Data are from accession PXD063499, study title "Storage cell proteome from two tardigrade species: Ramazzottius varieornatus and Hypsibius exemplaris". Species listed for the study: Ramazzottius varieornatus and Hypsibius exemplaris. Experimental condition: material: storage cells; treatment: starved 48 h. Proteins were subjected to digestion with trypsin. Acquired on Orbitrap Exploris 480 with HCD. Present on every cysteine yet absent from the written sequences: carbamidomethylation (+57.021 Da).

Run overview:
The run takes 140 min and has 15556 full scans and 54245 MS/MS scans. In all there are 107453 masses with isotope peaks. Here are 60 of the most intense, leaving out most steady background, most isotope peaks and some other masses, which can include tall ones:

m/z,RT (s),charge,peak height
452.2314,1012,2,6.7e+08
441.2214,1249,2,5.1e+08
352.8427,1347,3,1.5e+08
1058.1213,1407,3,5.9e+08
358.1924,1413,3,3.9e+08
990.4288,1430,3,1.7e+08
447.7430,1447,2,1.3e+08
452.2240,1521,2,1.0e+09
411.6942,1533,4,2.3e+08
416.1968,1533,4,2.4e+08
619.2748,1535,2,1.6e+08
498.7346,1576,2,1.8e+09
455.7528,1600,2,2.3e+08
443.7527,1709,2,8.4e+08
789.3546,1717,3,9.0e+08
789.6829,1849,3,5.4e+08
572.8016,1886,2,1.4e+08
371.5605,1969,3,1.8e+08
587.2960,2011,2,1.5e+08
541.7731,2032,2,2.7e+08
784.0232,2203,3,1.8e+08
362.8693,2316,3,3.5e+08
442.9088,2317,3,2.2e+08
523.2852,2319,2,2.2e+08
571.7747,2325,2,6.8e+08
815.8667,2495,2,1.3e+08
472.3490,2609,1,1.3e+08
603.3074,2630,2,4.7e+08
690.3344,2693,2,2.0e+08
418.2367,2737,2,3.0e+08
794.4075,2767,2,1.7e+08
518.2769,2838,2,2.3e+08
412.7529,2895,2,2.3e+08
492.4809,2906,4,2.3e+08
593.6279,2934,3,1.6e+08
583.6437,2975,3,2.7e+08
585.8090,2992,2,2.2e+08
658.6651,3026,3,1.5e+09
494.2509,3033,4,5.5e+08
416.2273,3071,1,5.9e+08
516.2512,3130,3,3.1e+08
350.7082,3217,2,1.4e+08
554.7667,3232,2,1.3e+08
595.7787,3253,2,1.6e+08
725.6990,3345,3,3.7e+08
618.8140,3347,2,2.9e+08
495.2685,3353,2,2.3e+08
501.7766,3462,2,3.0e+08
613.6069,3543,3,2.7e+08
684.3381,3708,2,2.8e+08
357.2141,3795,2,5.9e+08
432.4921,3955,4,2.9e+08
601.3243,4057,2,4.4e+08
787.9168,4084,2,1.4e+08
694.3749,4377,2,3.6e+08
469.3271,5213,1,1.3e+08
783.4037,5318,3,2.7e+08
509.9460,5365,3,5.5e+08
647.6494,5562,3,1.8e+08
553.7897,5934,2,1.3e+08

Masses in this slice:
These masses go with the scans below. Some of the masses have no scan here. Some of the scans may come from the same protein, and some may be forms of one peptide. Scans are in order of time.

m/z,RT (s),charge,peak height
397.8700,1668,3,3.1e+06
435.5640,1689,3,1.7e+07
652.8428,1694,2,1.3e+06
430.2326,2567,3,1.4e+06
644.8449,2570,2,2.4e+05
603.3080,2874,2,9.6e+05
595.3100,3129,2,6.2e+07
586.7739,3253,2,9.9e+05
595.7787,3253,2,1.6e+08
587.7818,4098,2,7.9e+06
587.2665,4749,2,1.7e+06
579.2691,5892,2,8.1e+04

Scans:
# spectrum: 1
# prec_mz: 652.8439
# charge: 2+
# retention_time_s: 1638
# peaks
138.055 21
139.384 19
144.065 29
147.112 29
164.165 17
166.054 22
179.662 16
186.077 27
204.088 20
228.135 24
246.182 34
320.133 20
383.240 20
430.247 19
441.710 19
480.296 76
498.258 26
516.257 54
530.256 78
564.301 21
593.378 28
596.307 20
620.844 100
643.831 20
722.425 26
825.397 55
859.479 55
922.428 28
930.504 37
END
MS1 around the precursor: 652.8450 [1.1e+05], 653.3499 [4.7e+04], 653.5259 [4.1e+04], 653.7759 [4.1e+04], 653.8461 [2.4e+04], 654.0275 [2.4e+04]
Matched peaks: y1 +K (147.11) | y2 +V (246.18) | y3 +H (383.24) | y4 +P (480.30) | y5 +L (593.38) | y6 +E (722.43) | y7 +H (859.48) | y7++ (430.25) | y8 +A (930.50) | y10++ +NM[Oxidation] (596.31) | b2 +IN (228.14) | b7 (825.40) | b8 +P (922.43) | b9++ +H (530.26) | y10-CH4SO++ (564.30) | parent-CH4SO++ (620.84) | parent-H2O++ (643.83)
Putative IDs:
  INM[Oxidation]AHELPHVK, probability 99%

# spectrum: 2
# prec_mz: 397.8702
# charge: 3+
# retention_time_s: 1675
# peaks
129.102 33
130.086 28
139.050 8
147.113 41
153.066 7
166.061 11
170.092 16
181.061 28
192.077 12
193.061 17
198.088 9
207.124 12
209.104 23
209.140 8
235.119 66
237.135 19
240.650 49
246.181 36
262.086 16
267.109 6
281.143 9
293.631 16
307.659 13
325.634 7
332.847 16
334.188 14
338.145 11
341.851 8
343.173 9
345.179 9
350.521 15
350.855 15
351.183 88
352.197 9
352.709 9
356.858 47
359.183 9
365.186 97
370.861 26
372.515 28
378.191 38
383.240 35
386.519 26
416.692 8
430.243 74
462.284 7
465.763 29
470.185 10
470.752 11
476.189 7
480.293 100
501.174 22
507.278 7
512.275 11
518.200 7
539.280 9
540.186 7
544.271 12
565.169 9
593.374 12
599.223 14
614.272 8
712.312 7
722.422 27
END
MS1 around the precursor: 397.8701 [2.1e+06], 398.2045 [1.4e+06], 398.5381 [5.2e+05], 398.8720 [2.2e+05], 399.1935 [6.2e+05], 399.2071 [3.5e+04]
Against scan 1, this peptide measures about 113.08 Da lighter. Recurring here: that scan's y1, y2, y3, y4, y5, y6 and y7++. Shifted by that mass: that scan's b7 to 712.31 (b6 here).
Matched peaks: y1 +K (147.11) | y2 +V (246.18) | y3 +H (383.24) | y4 +P (480.29) | y4++ (240.65) | y5 +L (593.37) | y6 +E (722.42) | y7++ +H (430.24) | y8++ +A (465.76) | y9++ +M[Oxidation] (539.28) | b2 +NM[Oxidation] (262.09) | b4 +AH (470.19) | b5 +E (599.22) | b6 +L (712.31) | y1-H2O (129.10) | y1-NH3 (130.09) | y4-H2O (462.28) | y6-H2O++ (352.71) | y9-CH4SO++ (507.28) | b2-CH4SO (198.09) | int. PHV (334.19) | int. AHE (338.15)
Putative IDs:
  NM[Oxidation]AHELPHVK, probability 99%

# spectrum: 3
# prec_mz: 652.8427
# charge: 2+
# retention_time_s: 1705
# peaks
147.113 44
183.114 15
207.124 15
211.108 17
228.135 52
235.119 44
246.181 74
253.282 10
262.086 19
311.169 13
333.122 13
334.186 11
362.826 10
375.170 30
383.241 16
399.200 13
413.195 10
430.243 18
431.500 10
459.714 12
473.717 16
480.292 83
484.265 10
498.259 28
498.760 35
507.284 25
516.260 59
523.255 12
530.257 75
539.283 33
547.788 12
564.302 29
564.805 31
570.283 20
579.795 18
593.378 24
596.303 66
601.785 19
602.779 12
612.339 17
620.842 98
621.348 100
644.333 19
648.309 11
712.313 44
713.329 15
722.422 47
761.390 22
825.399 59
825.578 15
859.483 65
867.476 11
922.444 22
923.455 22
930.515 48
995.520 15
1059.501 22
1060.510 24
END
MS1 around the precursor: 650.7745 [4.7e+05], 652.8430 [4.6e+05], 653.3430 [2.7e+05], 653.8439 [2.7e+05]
Same precursor as scan 1. Recurring here: scan 1's y3, y4, y5, y6, y7, y7++, y8 and y10++.
Matched peaks: y1 +K (147.11) | y2 +V (246.18) | y3 +H (383.24) | y4 +P (480.29) | y5 +L (593.38) | y6 +E (722.42) | y7 +H (859.48) | y7++ (430.24) | y8 +A (930.52) | y9++ +M[Oxidation] (539.28) | y10++ +N (596.30) | b2 +IN (228.14) | b3 +M[Oxidation] (375.17) | b6 +AHE (712.31) | b7 +L (825.40) | b7++ (413.20) | b8 +P (922.44) | b9 +H (1059.50) | b9++ (530.26) | b10++ +V (579.80) | y9-NH3 (1060.51) | y9-CH4SO++ (507.28) | y10-CH4SO++ (564.30) | b2-NH3 (211.11) | b3-CH4SO (311.17) | b6-CH4SO (648.31) | parent-CH4SO++ (620.84) | parent-NH3++ (644.33) | int. PH-CO (207.12) | int. PH (235.12) | int. NM[Oxidation] (262.09) | int. NM[Oxidation]A (333.12) | int. PHV (334.19) | y10-CH4SO++ isotope (564.81) | parent-CH4SO++ isotope (621.35) | b8 isotope (923.46)
Putative IDs:
  INM[Oxidation]AHELPHVK, probability 99%

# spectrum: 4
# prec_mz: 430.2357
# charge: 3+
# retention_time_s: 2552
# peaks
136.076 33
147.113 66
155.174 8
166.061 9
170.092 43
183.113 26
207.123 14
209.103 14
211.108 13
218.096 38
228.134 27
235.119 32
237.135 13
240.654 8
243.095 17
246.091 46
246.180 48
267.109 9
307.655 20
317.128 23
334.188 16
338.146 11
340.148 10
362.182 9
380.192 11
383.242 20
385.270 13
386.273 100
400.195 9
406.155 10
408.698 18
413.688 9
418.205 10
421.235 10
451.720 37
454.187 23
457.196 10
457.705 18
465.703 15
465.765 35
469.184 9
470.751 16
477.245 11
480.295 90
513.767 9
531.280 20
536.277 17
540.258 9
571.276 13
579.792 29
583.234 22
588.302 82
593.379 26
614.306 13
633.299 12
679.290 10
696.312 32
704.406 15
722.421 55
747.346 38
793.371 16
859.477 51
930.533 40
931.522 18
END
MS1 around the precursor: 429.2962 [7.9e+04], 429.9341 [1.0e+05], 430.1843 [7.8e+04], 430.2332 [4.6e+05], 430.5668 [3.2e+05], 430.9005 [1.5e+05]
Relative to scan 3, the neutral mass is about 15.99 Da lighter. Shared peaks include that scan's y1, y2, y3, y4, y5, y6, y7 and y8. Shifted by that mass, divided by the ion's charge: scan 3's b6 to 696.31, y9++ to 531.28, y10++ to 588.30.
Matched peaks: y1 +K (147.11) | y2 +V (246.18) | y3 +H (383.24) | y4 +P (480.30) | y4++ (240.65) | y5 +L (593.38) | y6 +E (722.42) | y7 +H (859.48) | y8 +A (930.53) | y8++ (465.77) | y9++ +M (531.28) | y10++ +N (588.30) | b2 +IN (228.13) | b6 (696.31) | y6-H2O (704.41) | y7-H2O++ (421.24) | y10-NH3++ (579.79) | b2-NH3 (211.11) | b6-NH3 (679.29) | b6-NH3++ (340.15) | int. PH-CO (207.12) | int. AH (209.10) | int. NM-CO (218.10) | int. PH (235.12) | int. HV (237.14) | int. NM (246.09) | int. HE (267.11) | int. NMA (317.13) | int. PHV (334.19) | int. AHE (338.15) | int. HEL-H2O (362.18) | int. HEL (380.19) | int. NMAH (454.19) | int. MAHE (469.18) | int. HELP (477.25)
Putative IDs:
  INMAHELPHVK, probability 90%

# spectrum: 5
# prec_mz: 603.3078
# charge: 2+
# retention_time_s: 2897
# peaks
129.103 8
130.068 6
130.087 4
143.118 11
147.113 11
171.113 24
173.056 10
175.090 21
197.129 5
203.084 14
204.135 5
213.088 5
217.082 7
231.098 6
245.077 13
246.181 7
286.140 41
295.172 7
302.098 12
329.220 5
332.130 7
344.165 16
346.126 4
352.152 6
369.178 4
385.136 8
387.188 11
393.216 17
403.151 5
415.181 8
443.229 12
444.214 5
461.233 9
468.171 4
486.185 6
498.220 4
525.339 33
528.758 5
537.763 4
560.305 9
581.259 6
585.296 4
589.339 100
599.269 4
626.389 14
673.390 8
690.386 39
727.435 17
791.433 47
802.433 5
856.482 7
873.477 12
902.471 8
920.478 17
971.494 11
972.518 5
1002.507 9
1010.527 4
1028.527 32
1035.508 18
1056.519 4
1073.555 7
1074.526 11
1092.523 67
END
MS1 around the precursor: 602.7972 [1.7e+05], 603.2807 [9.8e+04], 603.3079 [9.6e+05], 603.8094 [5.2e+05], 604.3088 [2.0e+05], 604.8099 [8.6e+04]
Matched peaks: y1 +K (147.11) | y2 +V (246.18) | y3 +M[Oxidation] (393.22) | y5 +PV (589.34) | y5++ (295.17) | y6 +T (690.39) | y7 +T (791.43) | y8 +E (920.48) | y9 +D (1035.51) | y10 +G (1092.52) | b2 +IG (171.11) | b3 +D (286.14) | b4 +E (415.18) | y1-H2O (129.10) | y1-NH3 (130.09) | y3-CH4SO (329.22) | y5-CH4SO (525.34) | y6-CH4SO (626.39) | y7-CH4SO (727.44) | y8-CH4SO (856.48) | y8-H2O (902.47) | y10-CH4SO (1028.53) | y10-H2O++ (537.76) | b5-H2O (498.22) | b6-H2O (599.27) | a2 (143.12) | a4 (387.19) | int. GD (173.06) | int. PV (197.13) | int. ET-H2O (213.09) | int. DE-CO (217.08) | int. ET (231.10) | int. DE (245.08) | int. GDE (302.10) | int. PVM[Oxidation] (344.17) | int. DET (346.13) | int. PVM[Oxidation]V (443.23)
Putative IDs:
  IGDETTPVM[Oxidation]VK, probability 99%
Looks chimeric with: MAEAELVQEGK/2 at m/z 602.80, with b2 (203.08) | y2 (204.14) | b3 (332.13) | y4 (461.23) | y5 (560.31) | y6 (673.39) | y7 (802.43) | y9 (1002.51) | y10 (1073.56)

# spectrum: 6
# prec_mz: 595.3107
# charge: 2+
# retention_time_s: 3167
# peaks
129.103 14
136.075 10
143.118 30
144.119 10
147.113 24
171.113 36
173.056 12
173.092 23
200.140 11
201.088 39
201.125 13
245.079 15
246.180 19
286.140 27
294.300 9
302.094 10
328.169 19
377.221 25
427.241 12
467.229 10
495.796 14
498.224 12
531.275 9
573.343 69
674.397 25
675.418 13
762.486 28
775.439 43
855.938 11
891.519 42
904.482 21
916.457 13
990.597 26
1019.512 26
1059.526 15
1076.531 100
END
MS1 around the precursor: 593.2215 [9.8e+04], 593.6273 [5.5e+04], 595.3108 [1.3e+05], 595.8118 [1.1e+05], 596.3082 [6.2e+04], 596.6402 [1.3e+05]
Against scan 5, this peptide measures about 15.99 Da lighter. Recurring here: scan 5's b2, b3, y1 and y2. Moved by the same mass: scan 5's y3 to 377.22, y5 to 573.34, y6 to 674.40, y7 to 775.44, y8 to 904.48.
Matched peaks: y1 +K (147.11) | y2 +V (246.18) | y3 +M (377.22) | y5 +PV (573.34) | y6 +T (674.40) | y7 +T (775.44) | y8 +E (904.48) | y9 +D (1019.51) | y10 +G (1076.53) | b2 +IG (171.11) | b3 +D (286.14) | y1-H2O (129.10) | b5-H2O (498.22) | a2 (143.12) | int. GD (173.06) | int. DE (245.08) | int. PVM (328.17) | int. PVMV (427.24)
Putative IDs:
  IGDETTPVMVK, probability 99%

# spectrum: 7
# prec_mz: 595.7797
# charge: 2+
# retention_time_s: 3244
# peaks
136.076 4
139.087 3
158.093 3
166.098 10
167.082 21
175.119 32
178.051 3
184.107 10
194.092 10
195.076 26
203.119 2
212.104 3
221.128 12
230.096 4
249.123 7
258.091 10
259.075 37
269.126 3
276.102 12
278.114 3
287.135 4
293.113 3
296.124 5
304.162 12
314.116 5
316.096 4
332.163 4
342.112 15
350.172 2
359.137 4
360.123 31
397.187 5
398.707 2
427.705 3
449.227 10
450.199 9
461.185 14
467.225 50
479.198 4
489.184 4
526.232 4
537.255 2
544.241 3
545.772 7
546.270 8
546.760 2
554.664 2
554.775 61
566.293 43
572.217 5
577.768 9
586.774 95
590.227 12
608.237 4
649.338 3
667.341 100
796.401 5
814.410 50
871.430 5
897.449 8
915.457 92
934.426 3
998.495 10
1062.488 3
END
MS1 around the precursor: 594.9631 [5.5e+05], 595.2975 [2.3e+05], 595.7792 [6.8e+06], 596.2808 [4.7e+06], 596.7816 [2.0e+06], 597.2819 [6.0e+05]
Matched peaks: y1 +R (175.12) | y2 +E (304.16) | y3 +Y (467.23) | y4 +V (566.29) | y5 +T (667.34) | y6 +F (814.41) | y7 +T (915.46) | y8 +M[Oxidation] (1062.49) | b2 +QM[Oxidation] (276.10) | y1-NH3 (158.09) | y2-NH3 (287.14) | y3-NH3 (450.20) | y6-H2O (796.40) | y6-H2O++ (398.71) | y7-H2O (897.45) | y7-H2O++ (449.23) | y8-CH4SO (998.50) | b2-CH4SO (212.10) | b2-H2O (258.09) | b2-NH3 (259.08) | b3-H2O (359.14) | b3-NH3 (360.12) | b5-NH3 (608.24) | parent-H2O++ (586.77) | int. TF-CO (221.13) | int. TF (249.12) | int. YE (293.11) | int. TFT-H2O (332.16) | int. TFT (350.17) | Y immonium (136.08)
Putative IDs:
  QM[Oxidation]TFTVYER, probability 99%

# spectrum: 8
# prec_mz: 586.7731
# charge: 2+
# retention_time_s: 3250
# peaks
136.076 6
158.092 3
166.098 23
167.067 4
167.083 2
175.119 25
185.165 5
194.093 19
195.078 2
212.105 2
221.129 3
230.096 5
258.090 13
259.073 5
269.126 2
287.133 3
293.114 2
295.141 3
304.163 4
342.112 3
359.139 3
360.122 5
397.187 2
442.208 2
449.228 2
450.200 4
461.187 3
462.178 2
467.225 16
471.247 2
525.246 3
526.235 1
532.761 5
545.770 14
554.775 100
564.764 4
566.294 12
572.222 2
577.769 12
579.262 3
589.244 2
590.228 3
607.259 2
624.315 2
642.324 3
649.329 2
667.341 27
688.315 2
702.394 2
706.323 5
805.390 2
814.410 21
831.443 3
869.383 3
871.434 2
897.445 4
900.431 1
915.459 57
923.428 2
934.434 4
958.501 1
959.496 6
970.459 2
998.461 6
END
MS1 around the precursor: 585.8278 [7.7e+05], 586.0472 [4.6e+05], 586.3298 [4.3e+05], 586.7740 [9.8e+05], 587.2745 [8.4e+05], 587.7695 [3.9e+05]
Compared with scan 7, this peptide measures about 18.01 Da lighter. Shared peaks include scan 7's y1, y2, y3, y4, y5 and y6. Shifted by that mass: scan 7's y7 to 897.45.
Matched peaks: y1 +R (175.12) | y2 +E (304.16) | y3 +Y (467.23) | y4 +V (566.29) | y5 +T (667.34) | y6 +F (814.41) | y7 +T[Dehydrated] (897.45) | y7++ (449.23) | b3 +QM[Oxidation]T[Dehydrated] (359.14) | b5 +FT (607.26) | b6 +V (706.32) | b7 +Y (869.38) | y1-NH3 (158.09) | y2-NH3 (287.13) | y3-NH3 (450.20) | y5-H2O (649.33) | b2-CH4SO (212.11) | b2-H2O (258.09) | b2-NH3 (259.07) | b3-CH4SO (295.14) | b3-NH3 (342.11) | b4-CH4SO (442.21) | b5-H2O (589.24) | b5-NH3 (590.23) | b6-CH4SO (642.32) | b6-H2O (688.32) | b7-CH4SO (805.39) | b8-CH4SO (934.43) | a5 (579.26) | parent-CH4SO++ (554.78) | parent-H2O++ (577.77) | Y immonium (136.08)
Putative IDs:
  QM[Oxidation]T[Dehydrated]FTVYER, probability 90%

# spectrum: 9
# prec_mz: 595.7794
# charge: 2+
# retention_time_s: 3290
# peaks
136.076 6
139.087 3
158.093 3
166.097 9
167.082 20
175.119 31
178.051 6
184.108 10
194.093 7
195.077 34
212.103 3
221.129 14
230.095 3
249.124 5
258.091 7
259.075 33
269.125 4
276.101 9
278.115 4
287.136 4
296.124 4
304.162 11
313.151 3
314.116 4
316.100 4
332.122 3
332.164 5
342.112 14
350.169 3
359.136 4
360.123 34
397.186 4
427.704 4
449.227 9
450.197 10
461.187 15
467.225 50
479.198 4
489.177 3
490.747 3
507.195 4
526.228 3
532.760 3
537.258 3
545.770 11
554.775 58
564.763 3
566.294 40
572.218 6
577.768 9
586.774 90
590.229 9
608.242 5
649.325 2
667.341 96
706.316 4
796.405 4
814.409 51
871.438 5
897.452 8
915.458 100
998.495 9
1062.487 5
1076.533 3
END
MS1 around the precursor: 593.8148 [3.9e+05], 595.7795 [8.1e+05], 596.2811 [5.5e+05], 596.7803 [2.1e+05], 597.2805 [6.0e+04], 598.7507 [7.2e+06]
The same precursor as scan 7. Recurring here: scan 7's y1, y2, y3, y4, y5, y6, y7 and y8.
Matched peaks: y1 +R (175.12) | y2 +E (304.16) | y3 +Y (467.23) | y4 +V (566.29) | y5 +T (667.34) | y6 +F (814.41) | y7 +T (915.46) | y8 +M[Oxidation] (1062.49) | b2 +QM[Oxidation] (276.10) | y1-NH3 (158.09) | y2-NH3 (287.14) | y3-NH3 (450.20) | y5-H2O (649.33) | y6-H2O (796.41) | y7-H2O (897.45) | y7-H2O++ (449.23) | y8-CH4SO (998.50) | b2-CH4SO (212.10) | b2-H2O (258.09) | b2-NH3 (259.08) | b3-CH4SO (313.15) | b3-H2O (359.14) | b3-NH3 (360.12) | b4-NH3 (507.20) | b5-NH3 (608.24) | b6-H2O (706.32) | parent-H2O++ (586.77) | int. TF-CO (221.13) | int. TF (249.12) | int. TFT-H2O (332.16) | int. TFT (350.17) | Y immonium (136.08)
Putative IDs:
  QM[Oxidation]TFTVYER, probability 99%

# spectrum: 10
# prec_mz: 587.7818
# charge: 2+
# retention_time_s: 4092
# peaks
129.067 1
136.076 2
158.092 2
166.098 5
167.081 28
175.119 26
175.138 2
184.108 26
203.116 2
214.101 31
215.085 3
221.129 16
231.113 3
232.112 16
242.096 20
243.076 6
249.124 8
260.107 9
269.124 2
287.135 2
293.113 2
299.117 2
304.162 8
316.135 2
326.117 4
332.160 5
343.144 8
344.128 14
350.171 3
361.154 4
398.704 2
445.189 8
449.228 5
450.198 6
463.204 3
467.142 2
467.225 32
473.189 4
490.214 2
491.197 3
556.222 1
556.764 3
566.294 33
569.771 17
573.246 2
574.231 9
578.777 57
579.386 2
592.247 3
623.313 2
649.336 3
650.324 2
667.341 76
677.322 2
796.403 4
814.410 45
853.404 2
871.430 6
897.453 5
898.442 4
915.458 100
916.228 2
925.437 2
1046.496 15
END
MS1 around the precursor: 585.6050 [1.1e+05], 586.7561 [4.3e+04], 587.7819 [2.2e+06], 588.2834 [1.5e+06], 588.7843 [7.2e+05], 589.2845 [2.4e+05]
Compared with scan 9, the neutral mass is about 16.00 Da lighter. Recurring here: scan 9's y1, y2, y3, y4, y5, y6 and y7. Shifted by that mass: that scan's b2 to 260.11, y8 to 1046.50.
Matched peaks: y1 +R (175.12) | y2 +E (304.16) | y3 +Y (467.23) | y4 +V (566.29) | y5 +T (667.34) | y6 +F (814.41) | y7 +T (915.46) | y8 +M (1046.50) | b2 +QM (260.11) | b3 +T (361.15) | y1-NH3 (158.09) | y2-NH3 (287.14) | y3-NH3 (450.20) | y5-H2O (649.34) | y6-H2O (796.40) | y6-H2O++ (398.70) | y7-H2O (897.45) | y7-H2O++ (449.23) | b2-H2O (242.10) | b2-NH3 (243.08) | b3-H2O (343.14) | b3-NH3 (344.13) | b4-H2O (490.21) | b4-NH3 (491.20) | b5-NH3 (592.25) | a2 (232.11) | parent-H2O++ (578.78) | int. TF-CO (221.13) | int. TF-H2O (231.11) | int. TF (249.12) | int. YE (293.11) | int. TFT-H2O (332.16) | int. TFT (350.17) | Y immonium (136.08)
Putative IDs:
  QMTFTVYER, probability 99%

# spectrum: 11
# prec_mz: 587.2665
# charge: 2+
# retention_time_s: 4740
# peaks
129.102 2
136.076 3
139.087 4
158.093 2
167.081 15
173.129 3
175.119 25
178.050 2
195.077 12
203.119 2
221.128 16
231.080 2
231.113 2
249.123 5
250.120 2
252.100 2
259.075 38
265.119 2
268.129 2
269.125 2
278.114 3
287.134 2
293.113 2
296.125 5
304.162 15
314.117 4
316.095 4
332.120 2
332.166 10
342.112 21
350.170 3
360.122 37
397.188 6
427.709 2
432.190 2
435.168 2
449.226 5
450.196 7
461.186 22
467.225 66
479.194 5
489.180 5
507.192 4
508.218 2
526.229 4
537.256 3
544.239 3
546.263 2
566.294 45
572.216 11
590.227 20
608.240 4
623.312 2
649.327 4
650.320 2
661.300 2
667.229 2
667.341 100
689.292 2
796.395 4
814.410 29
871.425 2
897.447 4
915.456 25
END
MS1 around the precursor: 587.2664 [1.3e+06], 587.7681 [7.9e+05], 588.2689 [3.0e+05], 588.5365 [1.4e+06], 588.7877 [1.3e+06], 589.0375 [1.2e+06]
Compared with scan 9, this peptide measures about 17.03 Da lighter. Shared peaks include that scan's y1, y2, y3, y4, y5, y6 and y7. Shifted by that mass: that scan's b2 to 259.08.
Matched peaks: y1 +R (175.12) | y2 +E (304.16) | y3 +Y (467.23) | y4 +V (566.29) | y5 +T (667.34) | y6 +F (814.41) | y7 +T (915.46) | b2 +[Gln->pyro-Glu]-QM[Oxidation] (259.08) | b3 +T (360.12) | b4 +F (507.19) | b5 +T (608.24) | y1-NH3 (158.09) | y2-NH3 (287.13) | y3-NH3 (450.20) | y5-H2O (649.33) | y5-NH3 (650.32) | y6-H2O (796.40) | y7-H2O (897.45) | y7-H2O++ (449.23) | b2-CH4SO (195.08) | b3-CH4SO (296.13) | b3-H2O (342.11) | b4-H2O (489.18) | b5-CH4SO (544.24) | b5-H2O (590.23) | b6-H2O (689.29) | a2 (231.08) | a4 (479.19) | int. TF-CO (221.13) | int. TF-H2O (231.11) | int. TF (249.12) | int. YE-CO (265.12) | int. YE (293.11) | int. TFT (350.17) | Y immonium (136.08)
Putative IDs:
  [Gln->pyro-Glu]-QM[Oxidation]TFTVYER, probability 99%

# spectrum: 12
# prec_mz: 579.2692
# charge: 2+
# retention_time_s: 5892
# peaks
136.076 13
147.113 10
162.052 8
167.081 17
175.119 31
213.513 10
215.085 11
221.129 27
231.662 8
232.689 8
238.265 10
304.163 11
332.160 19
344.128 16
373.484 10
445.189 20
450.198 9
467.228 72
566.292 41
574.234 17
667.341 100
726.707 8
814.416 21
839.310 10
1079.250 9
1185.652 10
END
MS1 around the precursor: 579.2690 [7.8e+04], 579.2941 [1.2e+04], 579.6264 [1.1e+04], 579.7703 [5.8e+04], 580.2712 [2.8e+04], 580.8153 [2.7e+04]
Compared with scan 11, this peptide measures about 15.99 Da lighter. Recurring here: that scan's y1, y2, y3, y4, y5 and y6. Moved by the same mass: that scan's b3 to 344.13.
Matched peaks: y1 +R (175.12) | y2 +E (304.16) | y3 +Y (467.23) | y4 +V (566.29) | y5 +T (667.34) | y6 +F (814.42) | b3 +[Gln->pyro-Glu]-QMT (344.13) | y3-NH3 (450.20) | b5-H2O (574.23) | a2 (215.09) | Y immonium (136.08)
Putative IDs:
  [Gln->pyro-Glu]-QMTFTVYER, probability 99%

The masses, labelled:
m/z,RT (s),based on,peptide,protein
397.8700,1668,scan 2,NM[Oxidation]AHELPHVK,Vitellogenin (A0A1D1UL42)
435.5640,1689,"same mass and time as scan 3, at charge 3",INM[Oxidation]AHELPHVK,Vitellogenin (A0A1D1UL42)
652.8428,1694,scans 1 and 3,INM[Oxidation]AHELPHVK,Vitellogenin (A0A1D1UL42)
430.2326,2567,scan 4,INMAHELPHVK,Vitellogenin (A0A1D1UL42)
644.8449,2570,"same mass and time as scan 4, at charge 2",INMAHELPHVK,Vitellogenin (A0A1D1UL42)
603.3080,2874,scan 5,IGDETTPVM[Oxidation]VK,Vitellogenin (A0A1D1UL42)
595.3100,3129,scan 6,IGDETTPVMVK,Vitellogenin (A0A1D1UL42)
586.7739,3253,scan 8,QM[Oxidation]T[Dehydrated]FTVYER,Vitellogenin (A0A1D1UL42)
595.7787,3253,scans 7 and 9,QM[Oxidation]TFTVYER,Vitellogenin (A0A1D1UL42)
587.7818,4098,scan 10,QMTFTVYER,Vitellogenin (A0A1D1UL42)
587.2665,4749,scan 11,[Gln->pyro-Glu]-QM[Oxidation]TFTVYER,Vitellogenin (A0A1D1UL42)
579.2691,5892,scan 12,[Gln->pyro-Glu]-QMTFTVYER,Vitellogenin (A0A1D1UL42)

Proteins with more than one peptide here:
- Scans 1, 2, 3, 4, 5, 6, 7, 8, 9, 10, 11 and 12: 4 peptides of Vitellogenin (RvY_01073-1, A0A1D1UL42). These scans cover residues 1192-1213 and 1236-1244 of its 1785 residues.